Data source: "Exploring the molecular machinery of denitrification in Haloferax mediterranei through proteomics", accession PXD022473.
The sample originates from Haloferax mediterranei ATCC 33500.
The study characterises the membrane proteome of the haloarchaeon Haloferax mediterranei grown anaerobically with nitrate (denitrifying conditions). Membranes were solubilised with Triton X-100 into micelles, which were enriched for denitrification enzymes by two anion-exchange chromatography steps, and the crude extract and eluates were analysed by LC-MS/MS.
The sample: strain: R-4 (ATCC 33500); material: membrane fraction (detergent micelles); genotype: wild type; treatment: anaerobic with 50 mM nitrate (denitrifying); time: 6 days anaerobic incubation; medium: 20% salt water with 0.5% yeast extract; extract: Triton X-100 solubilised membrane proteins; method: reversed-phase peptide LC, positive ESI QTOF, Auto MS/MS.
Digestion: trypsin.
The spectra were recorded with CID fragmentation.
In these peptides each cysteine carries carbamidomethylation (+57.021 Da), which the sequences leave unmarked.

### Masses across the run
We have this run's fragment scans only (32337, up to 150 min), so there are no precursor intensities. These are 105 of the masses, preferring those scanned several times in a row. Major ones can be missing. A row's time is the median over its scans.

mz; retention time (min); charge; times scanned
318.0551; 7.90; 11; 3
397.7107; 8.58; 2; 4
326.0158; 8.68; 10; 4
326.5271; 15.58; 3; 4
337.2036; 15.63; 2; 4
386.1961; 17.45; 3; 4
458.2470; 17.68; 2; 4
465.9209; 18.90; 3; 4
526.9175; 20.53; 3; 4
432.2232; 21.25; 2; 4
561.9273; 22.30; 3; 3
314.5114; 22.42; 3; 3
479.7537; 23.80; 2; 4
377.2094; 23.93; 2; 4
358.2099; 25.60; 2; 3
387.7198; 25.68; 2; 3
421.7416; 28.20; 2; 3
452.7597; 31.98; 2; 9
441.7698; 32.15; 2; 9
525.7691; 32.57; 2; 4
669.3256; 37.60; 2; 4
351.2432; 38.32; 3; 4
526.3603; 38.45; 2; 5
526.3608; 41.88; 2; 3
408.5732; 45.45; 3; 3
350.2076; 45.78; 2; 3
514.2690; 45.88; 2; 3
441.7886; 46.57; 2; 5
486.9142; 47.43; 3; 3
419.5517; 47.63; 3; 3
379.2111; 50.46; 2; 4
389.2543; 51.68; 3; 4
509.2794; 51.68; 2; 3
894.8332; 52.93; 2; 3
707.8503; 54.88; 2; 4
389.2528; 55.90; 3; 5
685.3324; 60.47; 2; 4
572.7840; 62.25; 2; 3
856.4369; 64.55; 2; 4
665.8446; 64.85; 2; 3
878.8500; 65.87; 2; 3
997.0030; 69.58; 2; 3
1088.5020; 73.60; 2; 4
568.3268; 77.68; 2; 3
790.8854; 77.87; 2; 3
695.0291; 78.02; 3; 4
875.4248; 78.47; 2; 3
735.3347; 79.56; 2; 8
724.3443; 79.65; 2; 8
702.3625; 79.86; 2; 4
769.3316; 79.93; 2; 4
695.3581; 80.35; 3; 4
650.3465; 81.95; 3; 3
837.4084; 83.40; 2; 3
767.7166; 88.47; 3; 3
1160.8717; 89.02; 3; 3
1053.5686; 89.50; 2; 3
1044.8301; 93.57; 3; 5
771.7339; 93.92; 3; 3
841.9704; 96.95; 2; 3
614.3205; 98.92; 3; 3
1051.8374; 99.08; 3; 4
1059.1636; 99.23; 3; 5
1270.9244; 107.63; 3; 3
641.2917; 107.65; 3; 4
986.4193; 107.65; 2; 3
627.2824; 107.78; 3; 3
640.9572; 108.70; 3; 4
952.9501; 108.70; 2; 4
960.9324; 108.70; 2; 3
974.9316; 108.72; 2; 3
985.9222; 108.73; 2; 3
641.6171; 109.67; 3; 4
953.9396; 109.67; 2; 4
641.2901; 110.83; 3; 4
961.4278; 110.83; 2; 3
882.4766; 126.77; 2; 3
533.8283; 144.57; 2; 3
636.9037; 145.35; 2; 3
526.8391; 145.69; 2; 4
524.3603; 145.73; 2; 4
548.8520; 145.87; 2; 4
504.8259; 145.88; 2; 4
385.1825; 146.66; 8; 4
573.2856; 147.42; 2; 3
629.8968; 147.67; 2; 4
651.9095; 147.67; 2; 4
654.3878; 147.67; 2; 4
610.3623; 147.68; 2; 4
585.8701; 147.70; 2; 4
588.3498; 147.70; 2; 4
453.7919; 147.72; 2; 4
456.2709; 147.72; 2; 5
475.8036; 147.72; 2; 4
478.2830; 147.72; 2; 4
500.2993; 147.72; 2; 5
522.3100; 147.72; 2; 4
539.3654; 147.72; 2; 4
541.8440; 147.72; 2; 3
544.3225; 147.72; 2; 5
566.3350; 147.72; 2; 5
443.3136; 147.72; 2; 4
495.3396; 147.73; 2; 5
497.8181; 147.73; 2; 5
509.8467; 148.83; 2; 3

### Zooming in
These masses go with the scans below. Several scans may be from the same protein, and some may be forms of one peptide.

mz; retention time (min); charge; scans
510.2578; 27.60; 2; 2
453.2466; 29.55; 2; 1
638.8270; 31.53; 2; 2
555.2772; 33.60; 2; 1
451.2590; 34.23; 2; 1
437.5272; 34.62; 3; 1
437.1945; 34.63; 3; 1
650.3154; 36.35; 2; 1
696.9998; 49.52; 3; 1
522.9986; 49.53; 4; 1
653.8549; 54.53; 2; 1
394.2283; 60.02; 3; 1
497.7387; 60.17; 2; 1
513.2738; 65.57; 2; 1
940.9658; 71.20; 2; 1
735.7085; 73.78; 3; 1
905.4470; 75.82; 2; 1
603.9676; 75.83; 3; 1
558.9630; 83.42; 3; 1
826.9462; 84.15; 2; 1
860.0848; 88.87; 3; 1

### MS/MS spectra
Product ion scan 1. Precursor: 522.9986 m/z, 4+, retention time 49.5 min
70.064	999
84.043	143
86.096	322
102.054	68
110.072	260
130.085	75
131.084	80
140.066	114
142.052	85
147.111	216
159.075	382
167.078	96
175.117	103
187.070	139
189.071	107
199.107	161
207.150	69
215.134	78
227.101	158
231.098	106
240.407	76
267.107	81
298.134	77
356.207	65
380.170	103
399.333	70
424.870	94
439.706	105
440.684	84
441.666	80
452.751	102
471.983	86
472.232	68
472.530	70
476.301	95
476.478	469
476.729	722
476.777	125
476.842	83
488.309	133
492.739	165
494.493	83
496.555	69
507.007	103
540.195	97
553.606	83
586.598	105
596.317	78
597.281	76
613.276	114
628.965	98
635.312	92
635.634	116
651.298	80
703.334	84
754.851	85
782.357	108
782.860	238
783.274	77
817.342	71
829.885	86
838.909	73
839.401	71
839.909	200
ID: DAPELGTDEHPAACHLLDK 0.65
Fragment annotation: y1 (147.111), y4 (488.309), y12++ (703.334), y14++ (782.357), y15++ (838.909), y17++++ (476.478), b2 (187.070), y1-NH3 (130.085), y7-NH3 (839.401), y15-H2O++ (829.885), a2 (159.075), imm P (70.064), imm E-H2O (84.043), imm L/I (86.096), imm E (102.054), imm H (110.072), y17++++ 13C (476.729)

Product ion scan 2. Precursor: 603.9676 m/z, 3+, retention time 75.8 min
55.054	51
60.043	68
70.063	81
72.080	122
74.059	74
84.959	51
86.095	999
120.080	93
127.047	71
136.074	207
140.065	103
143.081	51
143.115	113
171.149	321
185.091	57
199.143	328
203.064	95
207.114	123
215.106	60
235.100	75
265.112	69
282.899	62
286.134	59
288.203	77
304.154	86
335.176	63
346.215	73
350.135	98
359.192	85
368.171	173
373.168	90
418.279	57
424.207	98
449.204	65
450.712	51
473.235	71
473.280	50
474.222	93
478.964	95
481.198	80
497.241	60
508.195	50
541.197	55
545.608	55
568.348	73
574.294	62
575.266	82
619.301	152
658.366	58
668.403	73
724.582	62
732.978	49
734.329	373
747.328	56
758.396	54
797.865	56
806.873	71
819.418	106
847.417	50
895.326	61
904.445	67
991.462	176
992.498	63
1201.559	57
ID: VVFSGTDLSGLDSDELR 0.99
Fragment annotation: y2 (288.203), y5 (619.301), y6 (734.329), y7 (847.417), y7++ (424.207), y8 (904.445), y9 (991.462), b2 (199.143), b3 (346.215), b8 (819.418), y11-H2O (1201.559), y15-NH3++ (797.865), a2 (171.149), DS internal (203.064), DLSG internal (373.168), imm S (60.043), imm V (72.080), imm T (74.059), imm L/I (86.095), imm F (120.080)

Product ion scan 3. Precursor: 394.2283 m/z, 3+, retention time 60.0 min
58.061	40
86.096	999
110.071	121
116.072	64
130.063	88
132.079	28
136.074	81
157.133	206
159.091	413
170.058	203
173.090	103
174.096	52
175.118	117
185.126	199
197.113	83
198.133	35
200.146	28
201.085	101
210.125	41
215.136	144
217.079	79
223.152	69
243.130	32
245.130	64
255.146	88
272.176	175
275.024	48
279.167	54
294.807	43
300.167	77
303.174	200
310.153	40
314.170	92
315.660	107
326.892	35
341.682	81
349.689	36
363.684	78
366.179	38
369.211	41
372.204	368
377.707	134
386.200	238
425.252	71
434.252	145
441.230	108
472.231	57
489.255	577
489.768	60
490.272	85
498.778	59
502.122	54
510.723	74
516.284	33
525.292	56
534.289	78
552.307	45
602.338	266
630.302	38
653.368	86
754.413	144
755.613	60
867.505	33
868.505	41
ID: LAELTDLHIR 0.99
Fragment annotation: y1 (175.118), y5 (653.368), y6 (754.413), y6++ (377.707), y7 (867.505), y7++ (434.252), y8++ (498.778), y9++ (534.289), b2 (185.126), b3 (314.170), y7-H2O++ (425.252), y8-H2O++ (489.768), y8-NH3++ (490.272), y9-H2O++ (525.292), a2 (157.133), imm L/I (86.096), imm H (110.071)

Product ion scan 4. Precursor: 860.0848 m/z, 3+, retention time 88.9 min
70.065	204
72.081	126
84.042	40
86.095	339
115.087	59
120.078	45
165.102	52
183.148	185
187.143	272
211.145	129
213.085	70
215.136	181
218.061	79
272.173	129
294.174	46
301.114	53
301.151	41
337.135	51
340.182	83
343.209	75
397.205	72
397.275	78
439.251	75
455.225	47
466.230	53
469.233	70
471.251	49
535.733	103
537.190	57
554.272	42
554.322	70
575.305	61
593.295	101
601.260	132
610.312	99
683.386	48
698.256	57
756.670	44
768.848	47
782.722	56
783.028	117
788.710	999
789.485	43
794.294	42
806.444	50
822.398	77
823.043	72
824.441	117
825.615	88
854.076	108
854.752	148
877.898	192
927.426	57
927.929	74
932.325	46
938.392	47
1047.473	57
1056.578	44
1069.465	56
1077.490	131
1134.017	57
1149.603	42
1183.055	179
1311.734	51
ID: LTPIEGNVPDLIDMPEGCHFAPR 0.90
Fragment annotation: y2 (272.173), y3 (343.209), y9++ (535.733), y10++ (601.260), y15++ (877.898), y16++ (927.426), y19++ (1077.490), y20++ (1134.017), b2 (215.136), b5 (554.322), b8 (824.441), b11 (1149.603), y5-NH3 (610.312), b3-H2O (294.174), b8-H2O (806.444), a2 (187.143), p-H2O+++ (854.076), EGN internal (301.114), PIE internal (340.182), PIEG internal (397.205), PDLI internal (439.251), imm P (70.065), imm V (72.081), imm L/I (86.095), imm F (120.078), y16++ 13C (927.929)

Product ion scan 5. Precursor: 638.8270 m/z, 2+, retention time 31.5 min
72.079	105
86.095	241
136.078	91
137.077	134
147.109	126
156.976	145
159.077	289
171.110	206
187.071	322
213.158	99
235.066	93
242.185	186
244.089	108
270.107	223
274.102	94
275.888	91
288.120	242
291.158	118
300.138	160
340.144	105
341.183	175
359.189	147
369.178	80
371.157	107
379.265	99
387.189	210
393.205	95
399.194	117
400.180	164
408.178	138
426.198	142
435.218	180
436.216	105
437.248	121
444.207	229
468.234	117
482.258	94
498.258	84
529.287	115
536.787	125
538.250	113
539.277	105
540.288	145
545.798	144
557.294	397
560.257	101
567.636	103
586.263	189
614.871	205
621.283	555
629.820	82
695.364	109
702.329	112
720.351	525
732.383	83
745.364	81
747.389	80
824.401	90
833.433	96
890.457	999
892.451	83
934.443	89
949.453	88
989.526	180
ID: GETVGIVGESGSGK 0.45 / GETVGLVGESGSGK 0.45
The I/L forms fit the peaks equally well.
Fragment annotation for the leading candidate: y5 (435.218), y7 (621.283), y8 (720.351), y9 (833.433), y10 (890.457), y11 (989.526), y12++ (545.798), b2 (187.071), b3 (288.120), b4 (387.189), b5 (444.207), b6 (557.294), y12-H2O++ (536.787), b3-H2O (270.107), b4-H2O (369.178), b5-H2O (426.198), b6-H2O (539.277), b8-H2O (695.364), a2 (159.077), a4 (359.189), p-H2O++ (629.820), IV internal (213.158), GES internal (274.102), imm V (72.079), imm L/I (86.095)

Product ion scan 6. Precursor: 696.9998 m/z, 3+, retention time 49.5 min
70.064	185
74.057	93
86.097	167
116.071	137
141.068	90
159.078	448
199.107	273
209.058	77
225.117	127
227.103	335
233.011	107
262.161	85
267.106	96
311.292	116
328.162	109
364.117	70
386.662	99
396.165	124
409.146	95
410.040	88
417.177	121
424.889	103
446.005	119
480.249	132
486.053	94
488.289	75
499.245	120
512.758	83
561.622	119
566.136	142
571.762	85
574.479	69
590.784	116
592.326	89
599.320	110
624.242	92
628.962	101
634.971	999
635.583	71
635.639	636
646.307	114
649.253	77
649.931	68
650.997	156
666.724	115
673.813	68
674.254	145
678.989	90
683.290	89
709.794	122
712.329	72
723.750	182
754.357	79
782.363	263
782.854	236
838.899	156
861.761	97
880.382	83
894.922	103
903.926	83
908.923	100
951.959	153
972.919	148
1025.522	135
ID: DAPELGTDEHPAACHLLDK 0.45
Fragment annotation: y9++ (512.758), y14++ (782.363), y15++ (838.899), y17++ (951.959), y17+++ (634.971), y16-NH3++ (894.922), a2 (159.078), imm P (70.064), imm L/I (86.097)

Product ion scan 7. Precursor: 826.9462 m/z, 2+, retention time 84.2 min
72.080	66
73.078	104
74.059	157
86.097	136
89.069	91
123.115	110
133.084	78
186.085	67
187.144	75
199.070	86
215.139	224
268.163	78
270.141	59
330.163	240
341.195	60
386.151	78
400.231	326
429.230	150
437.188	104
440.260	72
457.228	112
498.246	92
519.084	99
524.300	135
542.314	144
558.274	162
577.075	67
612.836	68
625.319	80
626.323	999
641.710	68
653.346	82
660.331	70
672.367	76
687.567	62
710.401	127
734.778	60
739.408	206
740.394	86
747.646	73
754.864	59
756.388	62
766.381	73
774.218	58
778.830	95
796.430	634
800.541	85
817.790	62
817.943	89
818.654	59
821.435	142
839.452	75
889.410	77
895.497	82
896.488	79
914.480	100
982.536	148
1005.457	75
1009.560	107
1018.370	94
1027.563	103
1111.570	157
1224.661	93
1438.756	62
ID: TIDVLESVGIPEPGAR 0.99
Fragment annotation: y4 (400.231), y6 (626.323), y7 (739.408), y8 (796.430), y9 (895.497), y10 (982.536), y11 (1111.570), y12 (1224.661), y12++ (612.836), y14 (1438.756), b2 (215.139), b3 (330.163), b4 (429.230), b5 (542.314), b9 (914.480), b10 (1027.563), b5-H2O (524.300), b6-H2O (653.346), b7-H2O (740.394), b8-H2O (839.452), b10-H2O (1009.560), a1 (74.059), a2 (187.144), p-H2O++ (817.943), GIP internal (268.163), DVLE internal (457.228), imm V (72.080), imm L/I (86.097)

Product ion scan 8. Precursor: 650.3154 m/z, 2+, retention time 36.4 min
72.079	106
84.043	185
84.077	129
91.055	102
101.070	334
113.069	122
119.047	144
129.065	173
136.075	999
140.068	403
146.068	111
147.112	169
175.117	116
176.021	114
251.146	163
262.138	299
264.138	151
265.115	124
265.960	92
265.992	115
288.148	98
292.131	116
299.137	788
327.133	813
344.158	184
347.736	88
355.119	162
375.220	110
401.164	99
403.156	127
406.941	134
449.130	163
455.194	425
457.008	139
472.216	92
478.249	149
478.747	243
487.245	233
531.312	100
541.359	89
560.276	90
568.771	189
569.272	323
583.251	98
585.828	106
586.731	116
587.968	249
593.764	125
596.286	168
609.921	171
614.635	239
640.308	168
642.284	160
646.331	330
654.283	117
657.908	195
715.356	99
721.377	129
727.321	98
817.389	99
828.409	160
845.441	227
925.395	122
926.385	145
ID: YYQQADGVLDK 0.99
Fragment annotation: y1 (147.112), y2 (262.138), y3 (375.220), y5 (531.312), y6 (646.331), y8 (845.441), y9++ (487.245), y10++ (568.771), b2 (327.133), b3 (455.194), b4 (583.251), b5 (654.283), b8 (925.395), y8-NH3 (828.409), y9-H2O++ (478.249), y9-NH3++ (478.747), y10-NH3++ (560.276), a2 (299.137), imm V (72.079), imm Q-NH3 (84.043), imm Q (101.070), imm Y (136.075)

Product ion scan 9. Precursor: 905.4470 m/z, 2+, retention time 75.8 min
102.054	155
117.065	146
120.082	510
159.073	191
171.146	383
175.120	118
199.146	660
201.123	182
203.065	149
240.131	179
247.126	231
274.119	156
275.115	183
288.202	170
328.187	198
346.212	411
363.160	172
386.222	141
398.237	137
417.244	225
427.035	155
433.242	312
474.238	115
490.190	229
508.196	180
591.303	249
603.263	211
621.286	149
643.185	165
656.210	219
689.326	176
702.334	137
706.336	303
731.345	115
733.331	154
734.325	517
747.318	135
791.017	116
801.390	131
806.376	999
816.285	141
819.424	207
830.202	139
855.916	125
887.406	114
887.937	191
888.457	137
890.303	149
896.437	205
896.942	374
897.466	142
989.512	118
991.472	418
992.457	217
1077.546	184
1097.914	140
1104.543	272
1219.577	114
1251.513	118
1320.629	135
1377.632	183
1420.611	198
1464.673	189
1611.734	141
Same neutral mass as scan 2, at another charge and at about the same time. The peaks in common include that scan's b2, b3, b8, y2, y6 and y9.
ID: VVFSGTDLSGLDSDELR 0.99
Fragment annotation: y1 (175.120), y2 (288.202), y3 (417.244), y6 (734.325), y9 (991.472), y10 (1104.543), y11 (1219.577), y12 (1320.629), y13 (1377.632), y13++ (689.326), y14 (1464.673), y15 (1611.734), y15++ (806.376), y16++ (855.916), b2 (199.146), b3 (346.212), b4 (433.242), b6 (591.303), b7 (706.336), b8 (819.424), y8-NH3 (887.406), b9-H2O (888.457), a2 (171.146), p-H2O++ (896.437), p-NH3++ (896.942), LS internal (201.123), DS internal (203.065), imm E (102.054), imm F (120.082)

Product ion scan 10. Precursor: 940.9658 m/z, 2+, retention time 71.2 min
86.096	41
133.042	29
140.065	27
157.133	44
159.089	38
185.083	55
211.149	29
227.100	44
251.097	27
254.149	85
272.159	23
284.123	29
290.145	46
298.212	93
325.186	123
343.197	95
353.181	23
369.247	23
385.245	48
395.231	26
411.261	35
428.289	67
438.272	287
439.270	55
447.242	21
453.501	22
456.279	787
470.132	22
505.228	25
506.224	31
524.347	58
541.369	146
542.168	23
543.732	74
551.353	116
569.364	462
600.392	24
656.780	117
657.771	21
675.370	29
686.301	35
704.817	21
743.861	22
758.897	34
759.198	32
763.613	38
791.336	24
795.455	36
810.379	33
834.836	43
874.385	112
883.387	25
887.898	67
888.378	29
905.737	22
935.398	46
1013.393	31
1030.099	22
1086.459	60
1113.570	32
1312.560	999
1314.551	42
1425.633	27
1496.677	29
ID: ALLSAIPEPDPAAETDDR 0.90
Fragment annotation: y2 (290.145), y4 (506.224), y8 (874.385), y10 (1086.459), y10++ (543.732), y12 (1312.560), y12++ (656.780), y13 (1425.633), y14 (1496.677), b3 (298.212), b4 (385.245), b5 (456.279), b6 (569.364), b8 (795.455), y13-NH3++ (704.817), b5-H2O (438.272), b6-H2O (551.353), a2 (157.133), a6 (541.369), PE internal (227.100), LSA-H2O internal (254.149), LSA internal (272.159), DPA internal (284.123), imm L/I (86.096)

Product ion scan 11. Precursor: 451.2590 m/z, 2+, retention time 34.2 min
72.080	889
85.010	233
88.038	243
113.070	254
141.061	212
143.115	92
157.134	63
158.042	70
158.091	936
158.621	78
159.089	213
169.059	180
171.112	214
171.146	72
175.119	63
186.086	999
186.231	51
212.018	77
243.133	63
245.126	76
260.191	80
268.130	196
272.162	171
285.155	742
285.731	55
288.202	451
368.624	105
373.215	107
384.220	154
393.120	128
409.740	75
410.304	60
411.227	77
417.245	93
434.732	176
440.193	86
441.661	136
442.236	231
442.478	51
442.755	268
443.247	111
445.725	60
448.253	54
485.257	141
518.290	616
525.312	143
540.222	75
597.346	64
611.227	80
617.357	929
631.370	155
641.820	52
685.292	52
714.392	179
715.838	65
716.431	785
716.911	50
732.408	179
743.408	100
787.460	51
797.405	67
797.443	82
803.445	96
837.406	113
ID: NAVVTELR 0.99
Fragment annotation: y1 (175.119), y2 (288.202), y3 (417.245), y4 (518.290), y5 (617.357), y6 (716.431), y7 (787.460), b2 (186.086), b3 (285.155), b4 (384.220), b2-NH3 (169.059), b3-NH3 (268.130), a2 (158.091), AV internal (171.112), EL internal (243.133), VTEL internal (443.247), imm V (72.080)

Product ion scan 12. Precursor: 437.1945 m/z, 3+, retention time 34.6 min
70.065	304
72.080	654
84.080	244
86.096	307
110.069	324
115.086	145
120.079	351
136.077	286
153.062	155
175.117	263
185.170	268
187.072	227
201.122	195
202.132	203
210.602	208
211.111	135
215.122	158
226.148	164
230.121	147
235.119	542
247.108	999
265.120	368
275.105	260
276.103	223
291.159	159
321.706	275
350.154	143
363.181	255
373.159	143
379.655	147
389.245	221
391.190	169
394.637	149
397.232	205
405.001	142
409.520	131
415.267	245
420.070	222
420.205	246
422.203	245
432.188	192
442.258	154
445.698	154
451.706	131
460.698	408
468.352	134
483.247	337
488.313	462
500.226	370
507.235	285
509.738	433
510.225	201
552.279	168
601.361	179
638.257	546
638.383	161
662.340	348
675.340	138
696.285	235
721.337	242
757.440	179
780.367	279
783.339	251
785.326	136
ID: EYPHEFSGGMR 0.99
Fragment annotation: y1 (175.117), y3 (363.181), y4 (420.205), y4++ (210.602), y5 (507.235), y7 (783.339), y8++ (460.698), y8-H2O++ (451.706), y9-H2O++ (500.226), b2-H2O (275.105), b5-H2O (638.257), b6-H2O (785.326), a2 (265.120), imm P (70.065), imm H (110.069), imm F (120.079), imm Y (136.077)

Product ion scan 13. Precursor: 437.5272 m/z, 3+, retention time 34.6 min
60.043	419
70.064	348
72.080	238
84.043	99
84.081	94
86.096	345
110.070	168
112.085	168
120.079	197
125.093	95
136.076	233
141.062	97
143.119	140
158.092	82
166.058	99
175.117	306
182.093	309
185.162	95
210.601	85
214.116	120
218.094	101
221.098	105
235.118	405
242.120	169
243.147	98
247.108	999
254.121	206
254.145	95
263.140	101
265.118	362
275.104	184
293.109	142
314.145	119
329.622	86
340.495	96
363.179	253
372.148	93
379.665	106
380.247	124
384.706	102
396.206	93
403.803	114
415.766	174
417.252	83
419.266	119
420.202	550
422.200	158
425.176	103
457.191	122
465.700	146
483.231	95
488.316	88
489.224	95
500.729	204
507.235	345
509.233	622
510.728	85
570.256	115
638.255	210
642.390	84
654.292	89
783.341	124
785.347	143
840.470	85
ID: EYPHEFSGGMR picked at isotope +1 0.99
Fragment annotation: y1 (175.117), y3 (363.179), y3++ (182.093), y4 (420.202), y4++ (210.601), y5 (507.235), y5++ (254.121), y6 (654.292), y7 (783.341), y9++ (509.233), b2 (293.109), y1-NH3 (158.092), y5-H2O (489.224), b2-H2O (275.104), b3-H2O (372.148), b5-H2O (638.255), a2 (265.118), PH internal (235.118), imm S (60.043), imm P (70.064), imm E-H2O (84.043), imm H (110.070), imm R-NH3 (112.085), imm F (120.079), imm Y (136.076)

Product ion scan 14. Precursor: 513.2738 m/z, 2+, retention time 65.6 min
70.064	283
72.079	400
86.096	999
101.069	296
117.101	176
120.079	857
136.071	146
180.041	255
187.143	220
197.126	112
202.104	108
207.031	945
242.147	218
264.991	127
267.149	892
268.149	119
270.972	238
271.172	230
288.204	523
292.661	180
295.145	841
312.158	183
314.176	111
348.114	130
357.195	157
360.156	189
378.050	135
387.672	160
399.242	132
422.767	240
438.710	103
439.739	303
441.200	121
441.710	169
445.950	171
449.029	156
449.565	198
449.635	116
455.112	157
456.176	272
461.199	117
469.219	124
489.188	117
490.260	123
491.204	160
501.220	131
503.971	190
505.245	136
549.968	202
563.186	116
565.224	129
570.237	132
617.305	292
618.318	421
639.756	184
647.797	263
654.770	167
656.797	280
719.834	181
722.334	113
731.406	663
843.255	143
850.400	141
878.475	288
ID: FFLQSDLR 0.99
Fragment annotation: y2 (288.204), y4 (490.260), y5 (618.318), y6 (731.406), y7 (878.475), y7++ (439.739), b2 (295.145), y2-NH3 (271.172), y6-H2O++ (357.195), a2 (267.149), imm L/I (86.096), imm F (120.079)

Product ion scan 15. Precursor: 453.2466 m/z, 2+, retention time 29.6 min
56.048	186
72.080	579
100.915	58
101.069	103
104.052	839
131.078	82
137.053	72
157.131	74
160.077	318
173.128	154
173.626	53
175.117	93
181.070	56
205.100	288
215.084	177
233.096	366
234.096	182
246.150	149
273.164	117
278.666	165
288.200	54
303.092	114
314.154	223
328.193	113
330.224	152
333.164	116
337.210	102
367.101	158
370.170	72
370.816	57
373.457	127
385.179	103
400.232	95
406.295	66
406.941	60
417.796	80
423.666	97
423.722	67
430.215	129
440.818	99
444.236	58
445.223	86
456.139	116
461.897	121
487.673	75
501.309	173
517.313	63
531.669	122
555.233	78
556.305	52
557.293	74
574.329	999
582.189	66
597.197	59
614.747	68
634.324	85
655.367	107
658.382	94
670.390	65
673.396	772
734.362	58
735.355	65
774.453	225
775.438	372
ID: MTVGQTIR 0.99
Fragment annotation: y1 (175.117), y2 (288.200), y4 (517.313), y5 (574.329), y6 (673.396), y7 (774.453), b2 (233.096), y5-NH3 (557.293), y5-H2O++ (278.666), y6-H2O++ (328.193), b2-H2O (215.084), b3-H2O (314.154), a2 (205.100), p-H2O++ (444.236), imm V (72.080), imm M (104.052)

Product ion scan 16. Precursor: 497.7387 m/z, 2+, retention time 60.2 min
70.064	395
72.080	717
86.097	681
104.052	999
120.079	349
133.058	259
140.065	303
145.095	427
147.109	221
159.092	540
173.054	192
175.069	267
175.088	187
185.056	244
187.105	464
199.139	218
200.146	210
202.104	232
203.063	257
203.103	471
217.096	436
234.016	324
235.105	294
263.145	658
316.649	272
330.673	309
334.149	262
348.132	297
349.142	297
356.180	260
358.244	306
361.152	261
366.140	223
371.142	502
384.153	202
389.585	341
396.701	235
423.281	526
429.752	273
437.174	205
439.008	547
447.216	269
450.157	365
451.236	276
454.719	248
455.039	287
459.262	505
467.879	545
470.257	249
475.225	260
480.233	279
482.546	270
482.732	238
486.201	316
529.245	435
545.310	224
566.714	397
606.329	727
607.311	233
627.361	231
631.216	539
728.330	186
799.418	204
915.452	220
ID: DSWFNAVR 0.90
Fragment annotation: y4 (459.262), y5 (606.329), b2 (203.063), b2-H2O (185.056), b3-H2O (371.142), a2 (175.069), a3 (361.152), imm V (72.080), imm F (120.079), imm W (159.092)

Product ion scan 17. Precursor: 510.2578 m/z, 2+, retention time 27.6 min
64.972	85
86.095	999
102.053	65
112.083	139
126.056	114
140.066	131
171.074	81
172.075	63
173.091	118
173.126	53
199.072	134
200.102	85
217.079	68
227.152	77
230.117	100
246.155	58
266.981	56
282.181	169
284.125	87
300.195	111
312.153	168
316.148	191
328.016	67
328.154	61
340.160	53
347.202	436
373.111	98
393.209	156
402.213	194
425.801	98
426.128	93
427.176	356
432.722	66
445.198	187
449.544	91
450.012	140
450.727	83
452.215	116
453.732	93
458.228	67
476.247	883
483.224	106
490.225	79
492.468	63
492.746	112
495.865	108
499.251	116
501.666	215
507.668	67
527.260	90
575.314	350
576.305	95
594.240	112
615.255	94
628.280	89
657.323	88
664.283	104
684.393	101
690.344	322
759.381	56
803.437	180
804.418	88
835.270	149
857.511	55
ID: ESLDVETAR 0.90
Fragment annotation: y2 (246.155), y3 (347.202), y4 (476.247), y5 (575.314), y6 (690.344), y7 (803.437), y7++ (402.213), b2 (217.079), b4 (445.198), y4-H2O (458.228), y4-NH3++ (230.117), y7-H2O++ (393.209), b2-H2O (199.072), b3-H2O (312.153), b4-H2O (427.176), a1 (102.053), TA internal (173.091), SLD internal (316.148), imm L/I (86.095)

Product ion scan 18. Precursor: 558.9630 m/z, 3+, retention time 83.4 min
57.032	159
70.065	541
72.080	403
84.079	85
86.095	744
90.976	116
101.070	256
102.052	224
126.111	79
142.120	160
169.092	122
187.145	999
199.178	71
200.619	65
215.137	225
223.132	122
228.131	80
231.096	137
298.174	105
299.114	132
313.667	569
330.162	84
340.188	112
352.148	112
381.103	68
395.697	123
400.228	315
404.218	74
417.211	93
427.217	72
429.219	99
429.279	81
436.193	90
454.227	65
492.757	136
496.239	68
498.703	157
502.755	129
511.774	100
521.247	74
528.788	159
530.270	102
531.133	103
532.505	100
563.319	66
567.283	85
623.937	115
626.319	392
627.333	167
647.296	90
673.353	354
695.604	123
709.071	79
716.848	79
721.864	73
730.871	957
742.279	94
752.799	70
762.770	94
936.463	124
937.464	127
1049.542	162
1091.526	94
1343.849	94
ID: TIDVLESVGIPEPGAR with a sodium ion in place of a proton (+21.982 Da); the site is not settled 0.35
Fragment annotation: y4 (400.228), y4++ (200.619), y6 (626.319), y6++ (313.667), y11++ (567.283), y13++ (673.353), y14++ (730.871), b2 (215.137), b3 (330.162), b9 (936.463), b10 (1049.542), y14-H2O++ (721.864), a2 (187.145), LE(na)S internal (352.148), imm P (70.065), imm V (72.080), imm L/I (86.095), b9 13C (937.464)

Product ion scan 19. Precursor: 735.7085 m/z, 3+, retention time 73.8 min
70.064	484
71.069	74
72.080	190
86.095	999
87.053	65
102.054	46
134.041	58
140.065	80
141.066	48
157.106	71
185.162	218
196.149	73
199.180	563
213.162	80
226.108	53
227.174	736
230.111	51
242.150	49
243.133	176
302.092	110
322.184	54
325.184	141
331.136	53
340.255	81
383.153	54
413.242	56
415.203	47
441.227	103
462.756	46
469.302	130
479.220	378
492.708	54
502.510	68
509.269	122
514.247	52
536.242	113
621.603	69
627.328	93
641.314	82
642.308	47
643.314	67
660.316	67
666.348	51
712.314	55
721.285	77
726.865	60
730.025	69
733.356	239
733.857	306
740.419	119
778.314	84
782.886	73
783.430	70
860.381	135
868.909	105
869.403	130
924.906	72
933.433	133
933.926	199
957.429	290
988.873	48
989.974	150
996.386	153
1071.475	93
ID: IILEGDVPSPINPPSGCHFR 0.99
Fragment annotation: y2 (322.184), y7 (860.381), y8 (957.429), y8++ (479.220), y9 (1071.475), y9++ (536.242), y11++ (641.314), y13++ (733.356), y14++ (782.886), y16++ (868.909), y17++ (933.433), y18++ (989.974), y18+++ (660.316), b2 (227.174), b3 (340.255), b4 (469.302), b7 (740.419), y17-NH3++ (924.906), a2 (199.180), p-NH3+++ (730.025), LE internal (243.133), PIN internal (325.184), ILEG internal (413.242), PSPIN internal (509.269), imm P (70.064), imm V (72.080), imm L/I (86.095), imm E (102.054), imm P 13C (71.069), y13++ 13C (733.857)

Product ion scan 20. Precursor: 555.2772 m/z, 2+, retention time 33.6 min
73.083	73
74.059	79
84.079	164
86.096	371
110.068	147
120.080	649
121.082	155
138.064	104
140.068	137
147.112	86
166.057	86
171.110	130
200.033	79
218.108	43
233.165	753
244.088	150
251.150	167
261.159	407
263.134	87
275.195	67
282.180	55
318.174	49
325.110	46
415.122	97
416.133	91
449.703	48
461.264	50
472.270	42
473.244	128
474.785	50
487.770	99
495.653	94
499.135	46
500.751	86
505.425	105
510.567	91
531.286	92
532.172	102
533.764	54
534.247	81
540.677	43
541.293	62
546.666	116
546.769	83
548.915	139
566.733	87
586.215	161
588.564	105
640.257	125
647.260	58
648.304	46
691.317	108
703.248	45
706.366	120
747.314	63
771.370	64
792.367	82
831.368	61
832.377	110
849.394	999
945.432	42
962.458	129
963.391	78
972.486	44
ID: FLGTDDQSVK 0.99
Fragment annotation: y1 (147.112), y4 (461.264), y6 (691.317), y7 (792.367), y8 (849.394), y9 (962.458), b2 (261.159), b3 (318.174), b5 (534.247), y8-H2O (831.368), y8-NH3 (832.377), b9-H2O (945.432), a2 (233.165), p-NH3++ (546.769), LG internal (171.110), imm T (74.059), imm K-NH3 (84.079), imm L/I (86.096), imm F (120.080), imm F 13C (121.082)

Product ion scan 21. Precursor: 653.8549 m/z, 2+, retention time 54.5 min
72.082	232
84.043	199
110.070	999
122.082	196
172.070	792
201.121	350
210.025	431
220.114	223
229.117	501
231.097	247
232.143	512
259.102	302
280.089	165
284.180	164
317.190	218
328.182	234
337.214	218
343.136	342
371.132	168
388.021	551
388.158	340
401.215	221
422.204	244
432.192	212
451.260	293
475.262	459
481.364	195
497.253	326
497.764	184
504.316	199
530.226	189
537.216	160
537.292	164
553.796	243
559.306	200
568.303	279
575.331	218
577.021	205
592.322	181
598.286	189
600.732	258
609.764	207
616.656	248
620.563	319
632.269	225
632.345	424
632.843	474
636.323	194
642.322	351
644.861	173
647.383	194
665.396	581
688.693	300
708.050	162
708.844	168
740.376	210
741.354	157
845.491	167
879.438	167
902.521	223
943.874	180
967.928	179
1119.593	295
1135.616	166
ID: SLLHLTPPTDGR 0.90
Fragment annotation: y2 (232.143), y6 (642.322), y9++ (497.253), y10++ (553.796), b2 (201.121), b4 (451.260), b6 (665.396), b6-H2O (647.383), p-H2O++ (644.861), imm H (110.070)

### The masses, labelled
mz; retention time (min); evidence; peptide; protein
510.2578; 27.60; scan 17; ESLDVETAR; Nickel import system ATP-binding protein NikD (A0A059TRL8)
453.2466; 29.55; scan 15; MTVGQTIR; Nickel import system ATP-binding protein NikD (A0A059TRL8)
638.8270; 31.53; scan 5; GETVGIVGESGSGK (I or L uncertain); Nickel import system ATP-binding protein NikD (A0A059TRL8)
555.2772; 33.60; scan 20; FLGTDDQSVK; Nickel import system ATP-binding protein NikD (A0A059TRL8)
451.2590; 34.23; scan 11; NAVVTELR; Nickel import system ATP-binding protein NikD (A0A059TRL8)
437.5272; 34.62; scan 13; EYPHEFSGGMR picked at isotope +1; Nickel import system ATP-binding protein NikD (A0A059TRL8)
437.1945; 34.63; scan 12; EYPHEFSGGMR; Nickel import system ATP-binding protein NikD (A0A059TRL8)
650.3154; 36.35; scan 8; YYQQADGVLDK; Nickel import system ATP-binding protein NikD (A0A059TRL8)
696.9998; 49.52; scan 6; DAPELGTDEHPAACHLLDK (only a guess); Nickel import system ATP-binding protein NikD (A0A059TRL8), if the peptide is right
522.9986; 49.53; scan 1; DAPELGTDEHPAACHLLDK (uncertain); Nickel import system ATP-binding protein NikD (A0A059TRL8), if the peptide is right
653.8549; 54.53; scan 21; SLLHLTPPTDGR; Nickel import system ATP-binding protein NikD (A0A059TRL8)
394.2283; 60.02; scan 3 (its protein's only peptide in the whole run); LAELTDLHIR; malQ (rests on one peptide)
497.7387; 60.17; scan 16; DSWFNAVR; Nickel import system ATP-binding protein NikD (A0A059TRL8)
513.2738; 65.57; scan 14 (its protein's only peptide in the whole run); FFLQSDLR; dpg (rests on one peptide)
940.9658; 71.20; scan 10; ALLSAIPEPDPAAETDDR; Nickel import system ATP-binding protein NikD (A0A059TRL8)
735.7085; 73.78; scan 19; IILEGDVPSPINPPSGCHFR; Nickel import system ATP-binding protein NikD (A0A059TRL8)
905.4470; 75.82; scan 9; VVFSGTDLSGLDSDELR; Nickel import system ATP-binding protein NikD (A0A059TRL8)
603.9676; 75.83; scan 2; VVFSGTDLSGLDSDELR; Nickel import system ATP-binding protein NikD (A0A059TRL8)
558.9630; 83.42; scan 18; TIDVLESVGIPEPGAR + a sodium ion in place of a proton (+21.982 Da) (site open) (only a guess); Nickel import system ATP-binding protein NikD (A0A059TRL8), if the peptide is right
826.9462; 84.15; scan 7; TIDVLESVGIPEPGAR; Nickel import system ATP-binding protein NikD (A0A059TRL8)
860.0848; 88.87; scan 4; LTPIEGNVPDLIDMPEGCHFAPR; Nickel import system ATP-binding protein NikD (A0A059TRL8)

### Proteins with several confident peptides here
- Scans 2, 4, 5, 7, 8, 9, 10, 11, 12, 13, 15, 16, 17, 19, 20 and 21: 14 peptides of Nickel import system ATP-binding protein NikD (BM92_06240, A0A059TRL8). These scans cover residues 34-47, 149-156, 174-189, 192-202, 308-330, 396-416, 447-475, 496-503, 727-764, 796-804 and 828-835 of its 899 residues. Scans 1, 6 and 18 may belong here too.